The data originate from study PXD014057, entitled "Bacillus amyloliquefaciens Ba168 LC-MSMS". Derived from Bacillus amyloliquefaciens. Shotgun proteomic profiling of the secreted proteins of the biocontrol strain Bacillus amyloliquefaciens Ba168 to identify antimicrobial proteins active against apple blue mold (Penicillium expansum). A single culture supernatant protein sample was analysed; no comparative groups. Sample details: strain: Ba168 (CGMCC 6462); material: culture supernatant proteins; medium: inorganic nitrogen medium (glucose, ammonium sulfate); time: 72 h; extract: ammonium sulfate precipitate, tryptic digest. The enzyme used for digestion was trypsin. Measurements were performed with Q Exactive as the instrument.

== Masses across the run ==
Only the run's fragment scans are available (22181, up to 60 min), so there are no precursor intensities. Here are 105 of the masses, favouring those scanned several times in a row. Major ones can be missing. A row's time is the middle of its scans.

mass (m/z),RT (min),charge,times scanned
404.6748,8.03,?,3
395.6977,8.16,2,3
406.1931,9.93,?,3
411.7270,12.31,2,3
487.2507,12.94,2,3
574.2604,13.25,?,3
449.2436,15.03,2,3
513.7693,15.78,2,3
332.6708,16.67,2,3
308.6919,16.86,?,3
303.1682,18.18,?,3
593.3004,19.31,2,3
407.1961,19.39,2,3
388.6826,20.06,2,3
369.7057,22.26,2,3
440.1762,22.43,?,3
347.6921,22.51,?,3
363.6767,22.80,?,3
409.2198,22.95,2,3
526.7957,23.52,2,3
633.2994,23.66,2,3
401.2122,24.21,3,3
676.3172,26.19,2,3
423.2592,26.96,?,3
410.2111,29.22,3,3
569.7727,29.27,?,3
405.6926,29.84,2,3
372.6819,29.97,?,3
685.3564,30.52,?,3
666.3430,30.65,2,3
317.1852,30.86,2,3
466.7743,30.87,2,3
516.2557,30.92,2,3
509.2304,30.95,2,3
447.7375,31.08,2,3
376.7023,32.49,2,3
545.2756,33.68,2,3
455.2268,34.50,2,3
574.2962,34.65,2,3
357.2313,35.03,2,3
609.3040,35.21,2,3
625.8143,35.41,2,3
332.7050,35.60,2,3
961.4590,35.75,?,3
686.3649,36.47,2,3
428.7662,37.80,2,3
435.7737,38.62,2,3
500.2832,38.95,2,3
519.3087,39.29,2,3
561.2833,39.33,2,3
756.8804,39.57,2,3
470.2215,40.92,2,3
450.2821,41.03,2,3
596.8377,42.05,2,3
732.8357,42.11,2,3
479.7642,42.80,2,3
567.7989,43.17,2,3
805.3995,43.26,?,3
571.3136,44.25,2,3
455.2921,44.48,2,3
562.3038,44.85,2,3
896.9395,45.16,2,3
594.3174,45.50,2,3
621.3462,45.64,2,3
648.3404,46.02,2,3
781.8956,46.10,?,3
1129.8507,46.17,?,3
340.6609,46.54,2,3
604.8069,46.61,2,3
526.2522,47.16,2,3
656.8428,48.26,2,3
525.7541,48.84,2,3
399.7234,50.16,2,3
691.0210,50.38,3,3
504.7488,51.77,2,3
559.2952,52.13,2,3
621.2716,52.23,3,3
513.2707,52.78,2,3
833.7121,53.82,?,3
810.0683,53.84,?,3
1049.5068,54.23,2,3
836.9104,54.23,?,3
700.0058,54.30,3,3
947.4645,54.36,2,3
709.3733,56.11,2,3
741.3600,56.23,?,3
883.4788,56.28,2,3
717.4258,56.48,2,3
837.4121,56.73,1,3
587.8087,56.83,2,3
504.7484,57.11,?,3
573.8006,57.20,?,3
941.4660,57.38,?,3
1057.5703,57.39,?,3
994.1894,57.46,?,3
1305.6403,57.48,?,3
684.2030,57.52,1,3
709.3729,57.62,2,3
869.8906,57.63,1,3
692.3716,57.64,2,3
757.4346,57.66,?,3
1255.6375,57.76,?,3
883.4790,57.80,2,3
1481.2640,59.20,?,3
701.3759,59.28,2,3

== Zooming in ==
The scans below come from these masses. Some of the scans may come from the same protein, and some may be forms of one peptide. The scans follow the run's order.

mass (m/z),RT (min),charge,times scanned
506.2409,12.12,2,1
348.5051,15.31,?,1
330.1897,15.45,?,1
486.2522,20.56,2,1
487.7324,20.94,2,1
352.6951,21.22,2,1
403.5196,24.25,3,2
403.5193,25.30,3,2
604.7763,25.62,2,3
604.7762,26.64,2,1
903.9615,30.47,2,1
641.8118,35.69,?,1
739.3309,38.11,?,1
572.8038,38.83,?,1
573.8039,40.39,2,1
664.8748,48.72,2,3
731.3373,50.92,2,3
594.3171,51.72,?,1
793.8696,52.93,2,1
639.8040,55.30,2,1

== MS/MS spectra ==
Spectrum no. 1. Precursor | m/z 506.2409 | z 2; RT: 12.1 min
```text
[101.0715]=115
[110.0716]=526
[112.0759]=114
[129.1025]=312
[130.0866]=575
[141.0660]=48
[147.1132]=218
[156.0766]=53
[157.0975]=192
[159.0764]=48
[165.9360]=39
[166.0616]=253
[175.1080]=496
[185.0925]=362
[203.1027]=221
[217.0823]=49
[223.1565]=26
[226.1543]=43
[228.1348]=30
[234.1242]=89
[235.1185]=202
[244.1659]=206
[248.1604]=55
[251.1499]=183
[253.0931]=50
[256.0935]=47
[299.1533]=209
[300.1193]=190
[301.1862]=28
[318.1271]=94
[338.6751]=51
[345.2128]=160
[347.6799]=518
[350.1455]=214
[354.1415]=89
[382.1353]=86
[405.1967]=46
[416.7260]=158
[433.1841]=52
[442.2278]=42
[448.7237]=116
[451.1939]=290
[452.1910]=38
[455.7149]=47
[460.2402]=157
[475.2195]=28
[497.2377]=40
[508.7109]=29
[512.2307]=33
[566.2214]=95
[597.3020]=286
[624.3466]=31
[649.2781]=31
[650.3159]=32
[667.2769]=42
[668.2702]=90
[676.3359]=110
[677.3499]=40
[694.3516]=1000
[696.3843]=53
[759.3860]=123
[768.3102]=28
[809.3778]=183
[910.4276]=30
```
Explained peaks: y1 +K = 147.1132, y2 +P = 244.1659, y3 +T = 345.2128, y4 +D = 460.2402, y5 +H = 597.3020, y5^2 = 299.1533, y6 +P = 694.3516, y6^2 = 347.6799, y7 +D = 809.3778, y7^2 = 405.1967, y8 +T = 910.4276, y8^2 = 455.7149, b2 +TT = 203.1027, b3 +D = 318.1271, b7 = 768.3102, b8^2 +P = 433.1841, y1-H2O = 129.1025, y1-NH3 = 130.0866, y2-H2O = 226.1543, y4-H2O = 442.2278, y6-H2O = 676.3359, y6-H2O^2 = 338.6751, b2-H2O = 185.0925, b3-H2O = 300.1193, a2 = 175.1080, parent-H2O^2 = 497.2377, int(TD) = 217.0823, int(PH) = 235.1185, int(HD) = 253.0931, int(DPH) = 350.1455, int(HDT) = 354.1415, int(TDPH) = 451.1939, Imm-H = 110.0716
Plausible peptides: {"TTDPHDTPK": "very strong, 99%"}

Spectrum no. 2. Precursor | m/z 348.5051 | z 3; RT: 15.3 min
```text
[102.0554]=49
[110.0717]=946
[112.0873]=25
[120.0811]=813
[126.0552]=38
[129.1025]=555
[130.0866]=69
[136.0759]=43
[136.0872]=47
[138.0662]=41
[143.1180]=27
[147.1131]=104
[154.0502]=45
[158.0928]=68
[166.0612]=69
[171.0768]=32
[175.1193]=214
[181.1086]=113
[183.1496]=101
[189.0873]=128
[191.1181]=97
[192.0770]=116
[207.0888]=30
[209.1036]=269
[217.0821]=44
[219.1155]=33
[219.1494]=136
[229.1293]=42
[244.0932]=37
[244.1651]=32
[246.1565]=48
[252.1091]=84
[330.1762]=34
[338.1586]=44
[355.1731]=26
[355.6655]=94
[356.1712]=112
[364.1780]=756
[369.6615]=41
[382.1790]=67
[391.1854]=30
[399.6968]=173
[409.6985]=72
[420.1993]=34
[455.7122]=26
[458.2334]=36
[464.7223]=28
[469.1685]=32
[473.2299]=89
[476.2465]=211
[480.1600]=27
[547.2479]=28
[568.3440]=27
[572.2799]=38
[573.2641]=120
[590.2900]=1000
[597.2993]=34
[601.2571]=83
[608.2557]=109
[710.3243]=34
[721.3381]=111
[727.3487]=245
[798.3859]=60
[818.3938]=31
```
Explained peaks: y1 +K = 147.1131, y1-H2O = 129.1025, y1-NH3 = 130.0866, y6-NH3^2 = 356.1712, y7-H2O^2 = 420.1993, Imm-E = 102.0554, Imm-H = 110.0717
Plausible peptides: {"VSEDEHSLK": "weak, 60%"}

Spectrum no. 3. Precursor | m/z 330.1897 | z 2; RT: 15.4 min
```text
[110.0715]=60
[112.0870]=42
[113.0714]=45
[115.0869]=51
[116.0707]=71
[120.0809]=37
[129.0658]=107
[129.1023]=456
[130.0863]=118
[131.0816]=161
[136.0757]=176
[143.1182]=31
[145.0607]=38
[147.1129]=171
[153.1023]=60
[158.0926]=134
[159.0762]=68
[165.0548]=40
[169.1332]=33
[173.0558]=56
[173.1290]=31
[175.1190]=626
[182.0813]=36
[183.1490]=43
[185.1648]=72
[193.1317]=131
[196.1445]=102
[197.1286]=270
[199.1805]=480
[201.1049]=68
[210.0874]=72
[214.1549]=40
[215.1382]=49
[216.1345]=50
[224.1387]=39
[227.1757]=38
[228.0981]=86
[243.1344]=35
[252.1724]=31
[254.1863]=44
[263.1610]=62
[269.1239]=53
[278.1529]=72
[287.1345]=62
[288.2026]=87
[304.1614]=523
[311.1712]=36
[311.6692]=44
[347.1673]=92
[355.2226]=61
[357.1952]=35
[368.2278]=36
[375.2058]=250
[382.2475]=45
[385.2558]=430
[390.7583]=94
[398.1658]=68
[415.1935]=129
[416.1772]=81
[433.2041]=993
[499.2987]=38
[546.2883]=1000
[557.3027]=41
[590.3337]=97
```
Explained peaks: no assignments
Plausible peptides: unknown

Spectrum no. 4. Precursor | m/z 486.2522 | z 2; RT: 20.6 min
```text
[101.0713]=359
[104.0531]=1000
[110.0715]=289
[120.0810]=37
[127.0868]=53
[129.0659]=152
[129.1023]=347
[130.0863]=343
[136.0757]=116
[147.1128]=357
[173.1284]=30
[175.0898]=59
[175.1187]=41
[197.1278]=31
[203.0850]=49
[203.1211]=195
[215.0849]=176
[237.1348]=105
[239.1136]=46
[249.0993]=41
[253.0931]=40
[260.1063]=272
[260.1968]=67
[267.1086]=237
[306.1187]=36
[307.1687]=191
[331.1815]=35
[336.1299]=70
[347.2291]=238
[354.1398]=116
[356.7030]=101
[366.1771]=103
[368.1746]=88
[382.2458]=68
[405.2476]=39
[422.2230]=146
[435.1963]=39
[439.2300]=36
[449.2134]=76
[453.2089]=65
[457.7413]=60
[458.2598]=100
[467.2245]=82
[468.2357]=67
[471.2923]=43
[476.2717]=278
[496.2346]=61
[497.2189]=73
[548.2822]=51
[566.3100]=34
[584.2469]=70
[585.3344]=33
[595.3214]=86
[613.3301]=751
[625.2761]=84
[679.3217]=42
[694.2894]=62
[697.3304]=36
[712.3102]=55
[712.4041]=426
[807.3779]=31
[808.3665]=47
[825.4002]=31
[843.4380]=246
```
Explained peaks: y1 +K = 147.1128, y2 +L = 260.1968, y3 +S = 347.2291, y4 +E = 476.2717, y5 +H = 613.3301, y5^2 = 307.1687, y6 +V = 712.4041, y6^2 = 356.7030, y7 +M = 843.4380, y7^2 = 422.2230, y8^2 +A = 457.7413, b2 +GA = 129.0659, b3 +M = 260.1063, b5 +VH = 496.2346, b6 +E = 625.2761, b7 +S = 712.3102, b8 +L = 825.4002, y1-H2O = 129.1023, y1-NH3 = 130.0863, y4-H2O = 458.2598, y5-H2O = 595.3214, b8-H2O = 807.3779, a2 = 101.0713, a5 = 468.2357, int(AM-CO) = 175.0898, int(AM) = 203.0850, int(VH) = 237.1348, int(HE-CO) = 239.1136, int(HE-H2O) = 249.0993, int(HE) = 267.1086, int(HES-H2O) = 336.1299, int(HES) = 354.1398, int(VHE) = 366.1771, int(MVH) = 368.1746, int(VHES) = 453.2089, int(HESL) = 467.2245, int(MVHE) = 497.2189, Imm-M = 104.0531, Imm-H = 110.0715
Plausible peptides: {"GAMVHESLK": "very strong, 99%"}

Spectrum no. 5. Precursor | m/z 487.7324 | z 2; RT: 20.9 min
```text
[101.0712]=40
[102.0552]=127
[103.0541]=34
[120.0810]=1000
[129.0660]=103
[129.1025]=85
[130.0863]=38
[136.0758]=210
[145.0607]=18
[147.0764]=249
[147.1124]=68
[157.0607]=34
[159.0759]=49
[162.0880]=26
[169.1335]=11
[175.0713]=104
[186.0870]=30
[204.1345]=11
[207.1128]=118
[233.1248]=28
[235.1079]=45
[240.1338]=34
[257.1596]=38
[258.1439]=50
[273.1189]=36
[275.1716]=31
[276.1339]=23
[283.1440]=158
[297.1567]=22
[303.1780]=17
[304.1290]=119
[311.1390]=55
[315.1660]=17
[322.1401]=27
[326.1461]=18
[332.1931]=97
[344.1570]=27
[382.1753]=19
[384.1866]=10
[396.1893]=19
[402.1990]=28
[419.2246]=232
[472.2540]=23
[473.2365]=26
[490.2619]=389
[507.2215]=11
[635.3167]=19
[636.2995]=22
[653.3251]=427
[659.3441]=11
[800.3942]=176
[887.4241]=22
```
Explained peaks: y1 +K = 147.1124, y2 +Q = 275.1716, y3 +G = 332.1931, y4 +S = 419.2246, y5 +A = 490.2619, y6 +Y = 653.3251, y7 +F = 800.3942, y8 +S = 887.4241, b2 +SS = 175.0713, b3 +F = 322.1401, y1-H2O = 129.1025, y1-NH3 = 130.0863, y2-H2O = 257.1596, y2-NH3 = 258.1439, y3-NH3 = 315.1660, y4-NH3 = 402.1990, y5-H2O = 472.2540, y5-NH3 = 473.2365, y6-H2O = 635.3167, y6-NH3 = 636.2995, b2-H2O = 157.0607, b3-H2O = 304.1290, a2 = 147.0764, int(SG) = 145.0607, int(AS) = 159.0759, int(GQ) = 186.0870, int(SF-CO) = 207.1128, int(SF) = 235.1079, int(SGQ) = 273.1189, int(FY-CO) = 283.1440, int(FY) = 311.1390, int(ASGQ) = 344.1570, int(FYA) = 382.1753, Imm-Q = 101.0712, Imm-F = 120.0810, Imm-Y = 136.0758
Plausible peptides: {"SSFYASGQK": "very strong, 99%"}

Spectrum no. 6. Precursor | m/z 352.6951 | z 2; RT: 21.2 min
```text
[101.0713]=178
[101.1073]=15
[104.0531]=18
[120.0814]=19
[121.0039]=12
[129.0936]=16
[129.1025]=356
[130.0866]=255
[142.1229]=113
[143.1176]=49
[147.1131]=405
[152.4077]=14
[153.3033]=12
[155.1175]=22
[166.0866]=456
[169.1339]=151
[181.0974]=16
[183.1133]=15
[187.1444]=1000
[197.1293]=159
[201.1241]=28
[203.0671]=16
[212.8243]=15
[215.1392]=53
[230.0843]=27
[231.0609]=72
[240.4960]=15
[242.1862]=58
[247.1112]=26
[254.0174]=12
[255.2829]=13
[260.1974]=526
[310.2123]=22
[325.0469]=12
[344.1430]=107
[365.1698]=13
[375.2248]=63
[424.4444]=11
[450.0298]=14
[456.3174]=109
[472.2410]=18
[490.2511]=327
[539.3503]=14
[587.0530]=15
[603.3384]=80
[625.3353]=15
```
Explained peaks: no assignments
Plausible peptides: none found

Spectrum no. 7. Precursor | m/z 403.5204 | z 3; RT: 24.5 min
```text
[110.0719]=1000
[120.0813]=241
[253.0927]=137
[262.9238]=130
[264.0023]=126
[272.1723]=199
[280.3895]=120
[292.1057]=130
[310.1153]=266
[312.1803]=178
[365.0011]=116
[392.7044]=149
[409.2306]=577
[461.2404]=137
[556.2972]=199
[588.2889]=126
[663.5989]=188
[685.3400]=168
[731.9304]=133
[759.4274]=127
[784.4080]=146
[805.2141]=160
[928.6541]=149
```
Explained peaks: y2 +RP = 272.1723, y3 +H = 409.2306, y4 +F = 556.2972, y5 +E = 685.3400, y6 +V = 784.4080, y6^2 = 392.7044, y7^2 +H = 461.2404, int(DH) = 253.0927, int(GDH) = 310.1153, Imm-H = 110.0719, Imm-F = 120.0813
Plausible peptides: {"DGDHVEFHRP": "very strong, 99%"}

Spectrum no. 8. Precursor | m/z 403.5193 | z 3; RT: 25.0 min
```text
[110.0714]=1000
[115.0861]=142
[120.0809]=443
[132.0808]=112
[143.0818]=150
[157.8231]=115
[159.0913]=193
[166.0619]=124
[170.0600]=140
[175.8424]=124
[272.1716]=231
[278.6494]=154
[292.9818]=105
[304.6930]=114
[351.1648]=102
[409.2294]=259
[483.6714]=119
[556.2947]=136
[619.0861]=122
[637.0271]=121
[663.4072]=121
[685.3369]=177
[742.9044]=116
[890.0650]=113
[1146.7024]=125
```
Same precursor as scan 7. The peaks in common include that scan's y2, y3, y4 and y5.
Explained peaks: y2 +RP = 272.1716, y3 +H = 409.2294, y4 +F = 556.2947, y4^2 = 278.6494, y5 +E = 685.3369, Imm-H = 110.0714, Imm-F = 120.0809
Plausible peptides: {"DGDHVEFHRP": "strong, 90%"}

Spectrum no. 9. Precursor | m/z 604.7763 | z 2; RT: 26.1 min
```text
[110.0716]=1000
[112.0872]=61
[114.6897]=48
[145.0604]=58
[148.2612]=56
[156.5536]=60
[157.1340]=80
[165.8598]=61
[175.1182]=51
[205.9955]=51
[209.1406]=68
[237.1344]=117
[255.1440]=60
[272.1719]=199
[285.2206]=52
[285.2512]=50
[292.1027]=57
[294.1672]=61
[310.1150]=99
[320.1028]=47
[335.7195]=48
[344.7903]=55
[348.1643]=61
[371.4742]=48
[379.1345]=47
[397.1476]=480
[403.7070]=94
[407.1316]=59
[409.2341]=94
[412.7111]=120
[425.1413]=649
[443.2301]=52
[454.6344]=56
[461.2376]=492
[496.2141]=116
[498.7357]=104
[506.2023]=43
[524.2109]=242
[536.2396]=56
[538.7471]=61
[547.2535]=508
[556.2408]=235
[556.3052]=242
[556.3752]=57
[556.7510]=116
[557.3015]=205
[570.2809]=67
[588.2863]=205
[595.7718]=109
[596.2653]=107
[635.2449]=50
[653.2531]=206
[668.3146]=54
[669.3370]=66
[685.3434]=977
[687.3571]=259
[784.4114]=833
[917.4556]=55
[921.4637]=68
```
Same neutral mass as scan 7, at another charge, but 2 min later. The peaks in common include that scan's y2, y3, y4, y5, y6 and y7^2.
Explained peaks: y2 +RP = 272.1719, y3 +H = 409.2341, y4 +F = 556.3052, y5 +E = 685.3434, y6 +V = 784.4114, y7 +H = 921.4637, y7^2 = 461.2376, b4 = 425.1413, b5 +V = 524.2109, b6 +E = 653.2531, b9^2 +FHR = 547.2535, y2-NH3 = 255.1440, y5-NH3 = 668.3146, y9-NH3^2 = 538.7471, b4-H2O = 407.1316, b5-H2O = 506.2023, b6-H2O = 635.2449, a2 = 145.0604, a4 = 397.1476, a5 = 496.2141, parent-H2O^2 = 595.7718, parent-NH3^2 = 596.2653, int(HV-CO) = 209.1406, int(HV) = 237.1344, int(HR) = 294.1672, int(GDH) = 310.1150, int(EFHR) = 570.2809, Imm-H = 110.0716, Imm-R-NH3 = 112.0872
Plausible peptides: {"DGDHVEFHRP": "very strong, 99%"}

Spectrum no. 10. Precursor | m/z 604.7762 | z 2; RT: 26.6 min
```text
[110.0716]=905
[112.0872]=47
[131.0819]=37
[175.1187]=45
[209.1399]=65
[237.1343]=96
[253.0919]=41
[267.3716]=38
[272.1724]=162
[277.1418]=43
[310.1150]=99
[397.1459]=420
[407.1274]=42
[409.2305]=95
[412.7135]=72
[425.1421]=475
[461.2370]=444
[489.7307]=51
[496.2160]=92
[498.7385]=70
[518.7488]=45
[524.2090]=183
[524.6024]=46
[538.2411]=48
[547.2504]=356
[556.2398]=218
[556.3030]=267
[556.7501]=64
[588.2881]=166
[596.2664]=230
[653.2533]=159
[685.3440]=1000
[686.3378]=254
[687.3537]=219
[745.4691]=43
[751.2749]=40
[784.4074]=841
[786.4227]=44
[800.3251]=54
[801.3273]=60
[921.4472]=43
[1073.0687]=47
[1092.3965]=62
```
Same precursor as scan 9. The peaks in common include that scan's b6, b9^2, y2, y3, y4, y5, y6 and y7^2.
Explained peaks: y2 +RP = 272.1724, y3 +H = 409.2305, y4 +F = 556.3030, y5 +E = 685.3440, y6 +V = 784.4074, y7^2 +H = 461.2370, y8^2 +D = 518.7488, b4 = 425.1421, b5 +V = 524.2090, b6 +E = 653.2533, b7 +F = 800.3251, b9^2 +HR = 547.2504, b4-H2O = 407.1274, b9-H2O^2 = 538.2411, a4 = 397.1459, a5 = 496.2160, parent-NH3^2 = 596.2664, int(HV-CO) = 209.1399, int(HV) = 237.1343, int(DH) = 253.0919, int(GDH) = 310.1150, Imm-H = 110.0716, Imm-R-NH3 = 112.0872
Plausible peptides: {"DGDHVEFHRP": "very strong, 99%"}

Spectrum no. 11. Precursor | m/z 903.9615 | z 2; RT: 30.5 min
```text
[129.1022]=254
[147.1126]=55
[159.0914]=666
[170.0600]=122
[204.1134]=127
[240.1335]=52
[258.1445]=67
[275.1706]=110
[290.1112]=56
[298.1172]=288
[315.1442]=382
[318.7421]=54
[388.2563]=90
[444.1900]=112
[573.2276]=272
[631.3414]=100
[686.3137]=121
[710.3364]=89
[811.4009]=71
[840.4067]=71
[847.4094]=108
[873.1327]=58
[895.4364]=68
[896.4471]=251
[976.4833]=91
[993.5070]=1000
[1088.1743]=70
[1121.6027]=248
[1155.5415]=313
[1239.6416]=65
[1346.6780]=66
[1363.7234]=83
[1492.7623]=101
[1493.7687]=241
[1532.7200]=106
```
Explained peaks: y1 +K = 147.1126, y2 +Q = 275.1706, y3 +L = 388.2563, y5 +QD = 631.3414, y7 +HQ = 896.4471, y8 +P = 993.5070, y9 +K = 1121.6027, y11 +EI = 1363.7234, y12 +E = 1492.7623, b2 +WQ = 315.1442, b3 +E = 444.1900, b4 +E = 573.2276, b5 +I = 686.3137, b11^2 = 710.3364, b12 +L = 1532.7200, y1-H2O = 129.1022, y2-NH3 = 258.1445, y8-NH3 = 976.4833, b2-NH3 = 298.1172, parent-NH3^2 = 895.4364, Imm-W = 159.0914
Plausible peptides: {"WQEEIKPHQQDLQK": "very strong, 99%"}

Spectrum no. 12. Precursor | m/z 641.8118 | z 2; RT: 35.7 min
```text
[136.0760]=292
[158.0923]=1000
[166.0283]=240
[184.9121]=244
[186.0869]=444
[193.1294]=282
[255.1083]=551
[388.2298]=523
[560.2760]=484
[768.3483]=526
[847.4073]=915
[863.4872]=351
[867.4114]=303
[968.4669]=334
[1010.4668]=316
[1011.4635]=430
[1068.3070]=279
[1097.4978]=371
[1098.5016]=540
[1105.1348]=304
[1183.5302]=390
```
Explained peaks: y6 = 768.3483, y7 +V = 867.4114, y8 +T = 968.4669, y10 +TN = 1183.5302
Plausible peptides: {"VTNTVSEEFEK": "strong, 90%"}

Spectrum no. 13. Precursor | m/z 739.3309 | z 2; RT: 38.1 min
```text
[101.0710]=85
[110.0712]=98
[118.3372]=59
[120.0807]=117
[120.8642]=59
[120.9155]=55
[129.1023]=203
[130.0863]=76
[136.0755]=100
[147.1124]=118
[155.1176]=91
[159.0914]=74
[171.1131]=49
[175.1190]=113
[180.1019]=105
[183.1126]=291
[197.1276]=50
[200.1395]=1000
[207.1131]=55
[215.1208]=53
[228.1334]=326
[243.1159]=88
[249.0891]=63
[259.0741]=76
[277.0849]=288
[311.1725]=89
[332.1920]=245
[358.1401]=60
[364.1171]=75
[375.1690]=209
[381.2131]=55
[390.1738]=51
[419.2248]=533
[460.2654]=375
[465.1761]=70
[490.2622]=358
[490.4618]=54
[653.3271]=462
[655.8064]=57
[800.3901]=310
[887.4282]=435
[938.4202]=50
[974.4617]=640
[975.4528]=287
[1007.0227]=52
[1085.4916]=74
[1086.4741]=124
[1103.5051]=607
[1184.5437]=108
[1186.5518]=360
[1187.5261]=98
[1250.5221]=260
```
Relative to scan 5, the neutral mass is about 503.20 Da heavier. The peaks in common include that scan's y1, y3, y4, y5, y6, y7 and y8.
Explained peaks: y1 +K = 147.1124, y3 +GQ = 332.1920, y4 +S = 419.2248, y5 +A = 490.2622, y6 +Y = 653.3271, y7 +F = 800.3901, y8 +S = 887.4282, y9 +S = 974.4617, y10 +E = 1103.5051, y11 +M(ox) = 1250.5221, b2 +NL = 228.1334, b3 +M(ox) = 375.1690, y1-H2O = 129.1023, y1-NH3 = 130.0863, y10-H2O = 1085.4916, y10-NH3 = 1086.4741, b3-CH4SO = 311.1725, b3-NH3 = 358.1401, a2 = 200.1395, int(M(ox)E-CO) = 249.0891, int(M(ox)E-H2O) = 259.0741, int(M(ox)E) = 277.0849, int(M(ox)ES) = 364.1171, Imm-Q = 101.0710, Imm-F = 120.0807, Imm-Y = 136.0755
Plausible peptides: {"NLM(ox)ESSFYASGQK": "strong, 90%"}

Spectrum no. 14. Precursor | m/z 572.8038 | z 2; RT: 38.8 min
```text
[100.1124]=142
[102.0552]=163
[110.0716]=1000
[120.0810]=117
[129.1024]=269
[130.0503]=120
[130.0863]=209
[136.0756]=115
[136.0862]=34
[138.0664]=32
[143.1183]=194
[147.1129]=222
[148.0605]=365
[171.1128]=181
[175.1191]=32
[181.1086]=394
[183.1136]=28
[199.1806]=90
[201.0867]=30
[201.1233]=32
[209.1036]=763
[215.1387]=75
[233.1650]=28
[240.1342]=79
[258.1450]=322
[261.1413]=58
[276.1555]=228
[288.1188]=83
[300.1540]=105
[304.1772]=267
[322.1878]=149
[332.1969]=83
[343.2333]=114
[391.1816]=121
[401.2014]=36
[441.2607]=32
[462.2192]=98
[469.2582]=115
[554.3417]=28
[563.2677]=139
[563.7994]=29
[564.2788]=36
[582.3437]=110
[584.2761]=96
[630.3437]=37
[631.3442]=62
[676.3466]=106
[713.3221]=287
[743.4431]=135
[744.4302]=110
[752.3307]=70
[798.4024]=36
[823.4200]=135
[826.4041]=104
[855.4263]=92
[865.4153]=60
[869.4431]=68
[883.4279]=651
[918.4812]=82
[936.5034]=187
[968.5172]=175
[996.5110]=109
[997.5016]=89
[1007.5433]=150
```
Explained peaks: y1 +K = 147.1129, y2 +E = 276.1555, y3 +D = 391.1816, y4 +A = 462.2192, y5 +T = 563.2677, y6 +L = 676.3466, y7 +F = 823.4200, y8 +L = 936.5034, y9 +A = 1007.5433, b2 +HA = 209.1036, b3 +L = 322.1878, b4 +F = 469.2582, b5 +L = 582.3437, y1-H2O = 129.1024, y1-NH3 = 130.0863, y2-H2O = 258.1450, b3-H2O = 304.1772, a2 = 181.1086, a4 = 441.2607, a5 = 554.3417, parent-H2O^2 = 563.7994, int(LT) = 215.1387, int(TAD) = 288.1188, int(ALF) = 332.1969, int(LTAD) = 401.2014, Imm-E = 102.0552, Imm-H = 110.0716, Imm-F = 120.0810
Plausible peptides: {"HALFLTADEK": "very strong, 99%"}

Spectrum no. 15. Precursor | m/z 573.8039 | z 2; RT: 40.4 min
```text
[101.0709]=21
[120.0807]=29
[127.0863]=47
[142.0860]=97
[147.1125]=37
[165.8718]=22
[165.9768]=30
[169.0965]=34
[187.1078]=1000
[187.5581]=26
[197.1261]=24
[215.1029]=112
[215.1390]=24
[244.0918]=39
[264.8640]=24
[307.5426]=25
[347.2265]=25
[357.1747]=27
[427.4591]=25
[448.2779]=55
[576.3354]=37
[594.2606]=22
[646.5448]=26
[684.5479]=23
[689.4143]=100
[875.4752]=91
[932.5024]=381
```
Explained peaks: y1 +K = 147.1125, y3 +SI = 347.2265, y4 +T = 448.2779, y5 +Q = 576.3354, y6 +L = 689.4143, y8 +GE = 875.4752, y9 +G = 932.5024, b2 +DV = 215.1029, a2 = 187.1078, int(GGE) = 244.0918, int(GGEL) = 357.1747, Imm-Q = 101.0709
Plausible peptides: {"DVGGELQTSIK": "very strong, 99%"}

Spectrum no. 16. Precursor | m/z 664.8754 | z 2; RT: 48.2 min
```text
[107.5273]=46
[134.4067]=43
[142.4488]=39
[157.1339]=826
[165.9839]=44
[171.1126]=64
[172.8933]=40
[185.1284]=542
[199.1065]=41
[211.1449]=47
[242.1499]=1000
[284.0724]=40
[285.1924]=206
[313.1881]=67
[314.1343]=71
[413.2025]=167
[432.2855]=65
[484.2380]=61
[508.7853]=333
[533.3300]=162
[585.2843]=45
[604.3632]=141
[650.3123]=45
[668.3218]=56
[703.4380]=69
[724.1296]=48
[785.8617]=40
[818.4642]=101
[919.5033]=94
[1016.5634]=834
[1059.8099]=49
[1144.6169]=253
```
Explained peaks: y10 = 1016.5634, y10^2 = 508.7853, y12 +GA = 1144.6169, b2 +AI = 185.1284, b3 +G = 242.1499, b4 +A = 313.1881, a2 = 157.1339, a4 = 285.1924, int(IG) = 171.1126
Plausible peptides: {"AIGASGEGKELLAL": "very weak, 30%"}

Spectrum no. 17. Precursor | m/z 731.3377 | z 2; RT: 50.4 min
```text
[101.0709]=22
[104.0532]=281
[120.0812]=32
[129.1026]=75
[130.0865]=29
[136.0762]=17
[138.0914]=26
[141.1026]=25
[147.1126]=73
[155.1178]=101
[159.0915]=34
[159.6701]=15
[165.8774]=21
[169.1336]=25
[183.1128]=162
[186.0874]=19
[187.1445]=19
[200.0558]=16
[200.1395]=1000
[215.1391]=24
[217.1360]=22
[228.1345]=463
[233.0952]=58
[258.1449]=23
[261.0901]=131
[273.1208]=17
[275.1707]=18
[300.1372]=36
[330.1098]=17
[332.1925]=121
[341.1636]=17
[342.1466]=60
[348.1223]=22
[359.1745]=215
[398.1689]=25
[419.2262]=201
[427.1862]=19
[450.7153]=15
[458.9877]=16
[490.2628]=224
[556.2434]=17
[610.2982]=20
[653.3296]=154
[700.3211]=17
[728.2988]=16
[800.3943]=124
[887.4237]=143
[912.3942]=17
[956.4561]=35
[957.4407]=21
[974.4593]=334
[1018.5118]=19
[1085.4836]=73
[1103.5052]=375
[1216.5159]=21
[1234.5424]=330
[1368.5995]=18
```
Against scan 13, this peptide measures about 15.99 Da lighter. The peaks in common include that scan's y3, y4, y5, y6, y7, y8, y9 and y10. Shifted by that mass: scan 13's b3 to 359.1745, y11 to 1234.5424.
Explained peaks: y1 +K = 147.1126, y2 +Q = 275.1707, y3 +G = 332.1925, y4 +S = 419.2262, y5 +A = 490.2628, y6 +Y = 653.3296, y7 +F = 800.3943, y8 +S = 887.4237, y9 +S = 974.4593, y10 +E = 1103.5052, y11 +M = 1234.5424, b2 +NL = 228.1345, b3 +M = 359.1745, y1-H2O = 129.1026, y1-NH3 = 130.0865, y2-NH3 = 258.1449, y9-H2O = 956.4561, y9-NH3 = 957.4407, y10-H2O = 1085.4836, y11-H2O = 1216.5159, b3-H2O = 341.1636, b3-NH3 = 342.1466, a2 = 200.1395, int(GQ) = 186.0874, int(ME-CO) = 233.0952, int(ME) = 261.0901, int(SGQ) = 273.1208, int(MES-H2O) = 330.1098, int(MES) = 348.1223, int(SFY) = 398.1689, Imm-Q = 101.0709, Imm-M = 104.0532, Imm-F = 120.0812, Imm-Y = 136.0762
Plausible peptides: {"NLMESSFYASGQK": "very strong, 99%"}

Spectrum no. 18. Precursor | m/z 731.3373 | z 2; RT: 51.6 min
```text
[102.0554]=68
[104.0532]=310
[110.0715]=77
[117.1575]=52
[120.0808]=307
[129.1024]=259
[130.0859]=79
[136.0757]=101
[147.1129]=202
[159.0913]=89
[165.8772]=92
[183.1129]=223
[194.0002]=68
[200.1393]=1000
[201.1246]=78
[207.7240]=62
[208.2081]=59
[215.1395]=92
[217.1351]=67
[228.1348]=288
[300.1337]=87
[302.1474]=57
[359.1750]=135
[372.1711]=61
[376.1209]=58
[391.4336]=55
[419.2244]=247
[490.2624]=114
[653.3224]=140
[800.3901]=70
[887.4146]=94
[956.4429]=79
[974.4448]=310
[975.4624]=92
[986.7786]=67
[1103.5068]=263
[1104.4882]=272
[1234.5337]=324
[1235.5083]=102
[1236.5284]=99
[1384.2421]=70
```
Same precursor as scan 17. The peaks in common include scan 17's y4, y5, y6, y7, y8, y9, y10 and y11.
Explained peaks: y1 +K = 147.1129, y4 +SGQ = 419.2244, y5 +A = 490.2624, y6 +Y = 653.3224, y7 +F = 800.3901, y8 +S = 887.4146, y9 +S = 974.4448, y10 +E = 1103.5068, y11 +M = 1234.5337, b2 +NL = 228.1348, b3 +M = 359.1750, y1-H2O = 129.1024, y1-NH3 = 130.0859, y9-H2O = 956.4429, a2 = 200.1393, Imm-E = 102.0554, Imm-M = 104.0532, Imm-F = 120.0808, Imm-Y = 136.0757
Plausible peptides: {"NLMESSFYASGQK": "very strong, 99%"}

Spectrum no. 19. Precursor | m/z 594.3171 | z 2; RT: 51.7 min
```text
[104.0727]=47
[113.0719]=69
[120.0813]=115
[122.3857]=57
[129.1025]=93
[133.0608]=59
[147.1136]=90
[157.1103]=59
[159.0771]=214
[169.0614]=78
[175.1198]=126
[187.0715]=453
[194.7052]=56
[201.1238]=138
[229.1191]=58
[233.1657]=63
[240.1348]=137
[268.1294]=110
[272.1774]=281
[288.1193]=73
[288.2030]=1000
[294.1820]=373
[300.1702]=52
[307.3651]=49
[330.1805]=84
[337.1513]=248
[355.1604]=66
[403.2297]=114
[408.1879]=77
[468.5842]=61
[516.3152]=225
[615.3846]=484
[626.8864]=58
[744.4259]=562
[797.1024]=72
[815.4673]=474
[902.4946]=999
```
Explained peaks: y1 +R = 175.1198, y2 +L = 288.2030, y3 +D = 403.2297, y4 +I = 516.3152, y5 +V = 615.3846, y6 +E = 744.4259, y7 +A = 815.4673, y8 +S = 902.4946, b2 +EG = 187.0715, y1-H2O = 157.1103, b2-H2O = 169.0614, b3-H2O = 268.1294, b4-H2O = 355.1604, a2 = 159.0771, int(EV-CO) = 201.1238, int(EV) = 229.1191, int(SAE) = 288.1193
Plausible peptides: {"EGVSAEVIDLR": "very strong, 99%"}

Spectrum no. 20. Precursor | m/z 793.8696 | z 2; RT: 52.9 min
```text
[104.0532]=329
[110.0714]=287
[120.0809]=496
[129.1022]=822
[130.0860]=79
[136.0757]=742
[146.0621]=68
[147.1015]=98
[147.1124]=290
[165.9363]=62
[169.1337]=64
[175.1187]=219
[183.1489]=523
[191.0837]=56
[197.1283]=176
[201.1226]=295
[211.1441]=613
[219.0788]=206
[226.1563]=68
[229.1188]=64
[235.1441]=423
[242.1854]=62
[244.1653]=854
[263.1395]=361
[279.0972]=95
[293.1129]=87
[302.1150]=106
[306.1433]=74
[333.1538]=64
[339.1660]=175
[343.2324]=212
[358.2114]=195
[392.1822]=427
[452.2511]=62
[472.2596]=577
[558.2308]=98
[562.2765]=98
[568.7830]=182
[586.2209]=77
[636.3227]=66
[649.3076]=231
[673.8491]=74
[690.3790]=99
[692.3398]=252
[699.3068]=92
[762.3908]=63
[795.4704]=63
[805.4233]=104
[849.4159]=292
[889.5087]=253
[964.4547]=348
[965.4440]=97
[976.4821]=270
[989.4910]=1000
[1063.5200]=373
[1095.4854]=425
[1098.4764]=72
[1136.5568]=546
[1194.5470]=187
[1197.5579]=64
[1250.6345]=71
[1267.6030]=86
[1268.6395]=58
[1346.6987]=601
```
Explained peaks: y1 +K = 147.1124, y2 +P = 244.1653, y4 +PM = 472.2596, y6 +GY = 692.3398, y7 +L = 805.4233, y9 +GN = 976.4821, y10 +S = 1063.5200, y12 +GF = 1267.6030, b2 +MS = 219.0788, y1-H2O = 129.1022, y1-NH3 = 130.0860, b3-H2O = 302.1150, a2 = 191.0837, int(TGF) = 306.1433, Imm-M = 104.0532, Imm-F = 120.0809, Imm-Y = 136.0757
Plausible peptides: {"MSTGFSGNLGYPMPK": "very strong, 99%"}

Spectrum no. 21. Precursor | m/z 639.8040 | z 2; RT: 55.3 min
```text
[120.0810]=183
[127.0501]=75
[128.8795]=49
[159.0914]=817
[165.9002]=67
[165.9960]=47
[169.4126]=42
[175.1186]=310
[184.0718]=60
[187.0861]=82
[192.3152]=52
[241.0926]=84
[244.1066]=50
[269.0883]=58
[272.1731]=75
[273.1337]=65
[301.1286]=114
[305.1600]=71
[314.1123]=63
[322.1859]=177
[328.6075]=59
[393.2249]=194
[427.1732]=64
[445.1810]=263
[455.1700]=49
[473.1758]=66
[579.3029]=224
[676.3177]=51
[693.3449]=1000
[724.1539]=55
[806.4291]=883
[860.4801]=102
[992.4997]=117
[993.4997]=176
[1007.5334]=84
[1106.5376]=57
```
Explained peaks: y1 +R = 175.1186, y2 +F = 322.1859, y3 +A = 393.2249, y4 +W = 579.3029, y5 +N = 693.3449, y6 +I = 806.4291, y7 +W = 992.4997, y9 +GG = 1106.5376, b5 = 473.1758, y2-NH3 = 305.1600, y5-NH3 = 676.3177, b4-H2O = 269.0883, b5-H2O = 455.1700, a5 = 445.1810, int(GW) = 244.1066, int(NW-CO) = 273.1337, int(NW) = 301.1286, Imm-F = 120.0810, Imm-W = 159.0914
Plausible peptides: {"GDGGWINWAFR": "very strong, 99%"}

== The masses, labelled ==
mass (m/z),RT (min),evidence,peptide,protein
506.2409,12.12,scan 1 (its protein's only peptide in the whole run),TTDPHDTPK,Cell division protein FtsX (A0A9Q5P4F2) (rests on one peptide)
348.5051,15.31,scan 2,VSEDEHSLK (uncertain),"Catalase (A0AAP3YDE9), if the peptide is right"
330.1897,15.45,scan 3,unknown,-
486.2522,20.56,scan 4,GAMVHESLK,Alpha-ketoacid dehydrogenase subunit beta (A0AAP7TCG1)
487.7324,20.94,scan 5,SSFYASGQK,Stress protein (A0AAP4DJJ5)
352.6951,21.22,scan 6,unknown,-
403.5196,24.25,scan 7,DGDHVEFHRP,Stress protein (A0AAP4DJJ5)
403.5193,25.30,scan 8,DGDHVEFHRP,Stress protein (A0AAP4DJJ5)
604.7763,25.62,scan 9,DGDHVEFHRP,Stress protein (A0AAP4DJJ5)
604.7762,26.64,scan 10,DGDHVEFHRP,Stress protein (A0AAP4DJJ5)
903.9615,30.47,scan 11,WQEEIKPHQQDLQK,YtxH domain-containing protein (A0AAP3YEQ7)
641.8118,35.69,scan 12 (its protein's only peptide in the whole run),VTNTVSEEFEK,Uncharacterized protein (A0AAP7N5F5) (rests on one peptide)
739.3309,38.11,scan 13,NLM(ox)ESSFYASGQK,Stress protein (A0AAP4DJJ5)
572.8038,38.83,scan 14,HALFLTADEK,YpiF family protein (A0AAP3YB28)
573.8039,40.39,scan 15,DVGGELQTSIK,YtxH domain-containing protein (A0AAP3YEQ7)
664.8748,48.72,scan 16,AIGASGEGKELLAL (only a guess),"Catalase (A0AAP3YDE9), if the peptide is right"
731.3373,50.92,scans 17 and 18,NLMESSFYASGQK,Stress protein (A0AAP4DJJ5)
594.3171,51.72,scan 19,EGVSAEVIDLR,Alpha-ketoacid dehydrogenase subunit beta (A0AAP7TCG1)
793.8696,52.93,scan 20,MSTGFSGNLGYPMPK,DUF1906 domain-containing protein (A0AAP7TA39)
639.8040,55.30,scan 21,GDGGWINWAFR,Stress protein (A0AAP4DJJ5)

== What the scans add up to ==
- Scans 4 and 19: 2 peptides of Alpha-ketoacid dehydrogenase subunit beta (BKP66_02170, A0AAP7TCG1). These scans cover residues 211-219 and 227-237 of its 325 residues.
- Scans 5, 7, 8, 9, 10, 13, 17, 18 and 21: 4 peptides of Stress protein (PV946_17395, A0AAP4DJJ5). These scans cover residues 78-90, 136-146 and 152-161 of its 161 residues.
- Scans 11 and 15: 2 peptides of YtxH domain-containing protein (PV946_11460, A0AAP3YEQ7). These scans cover residues 75-85 and 87-100 of its 118 residues.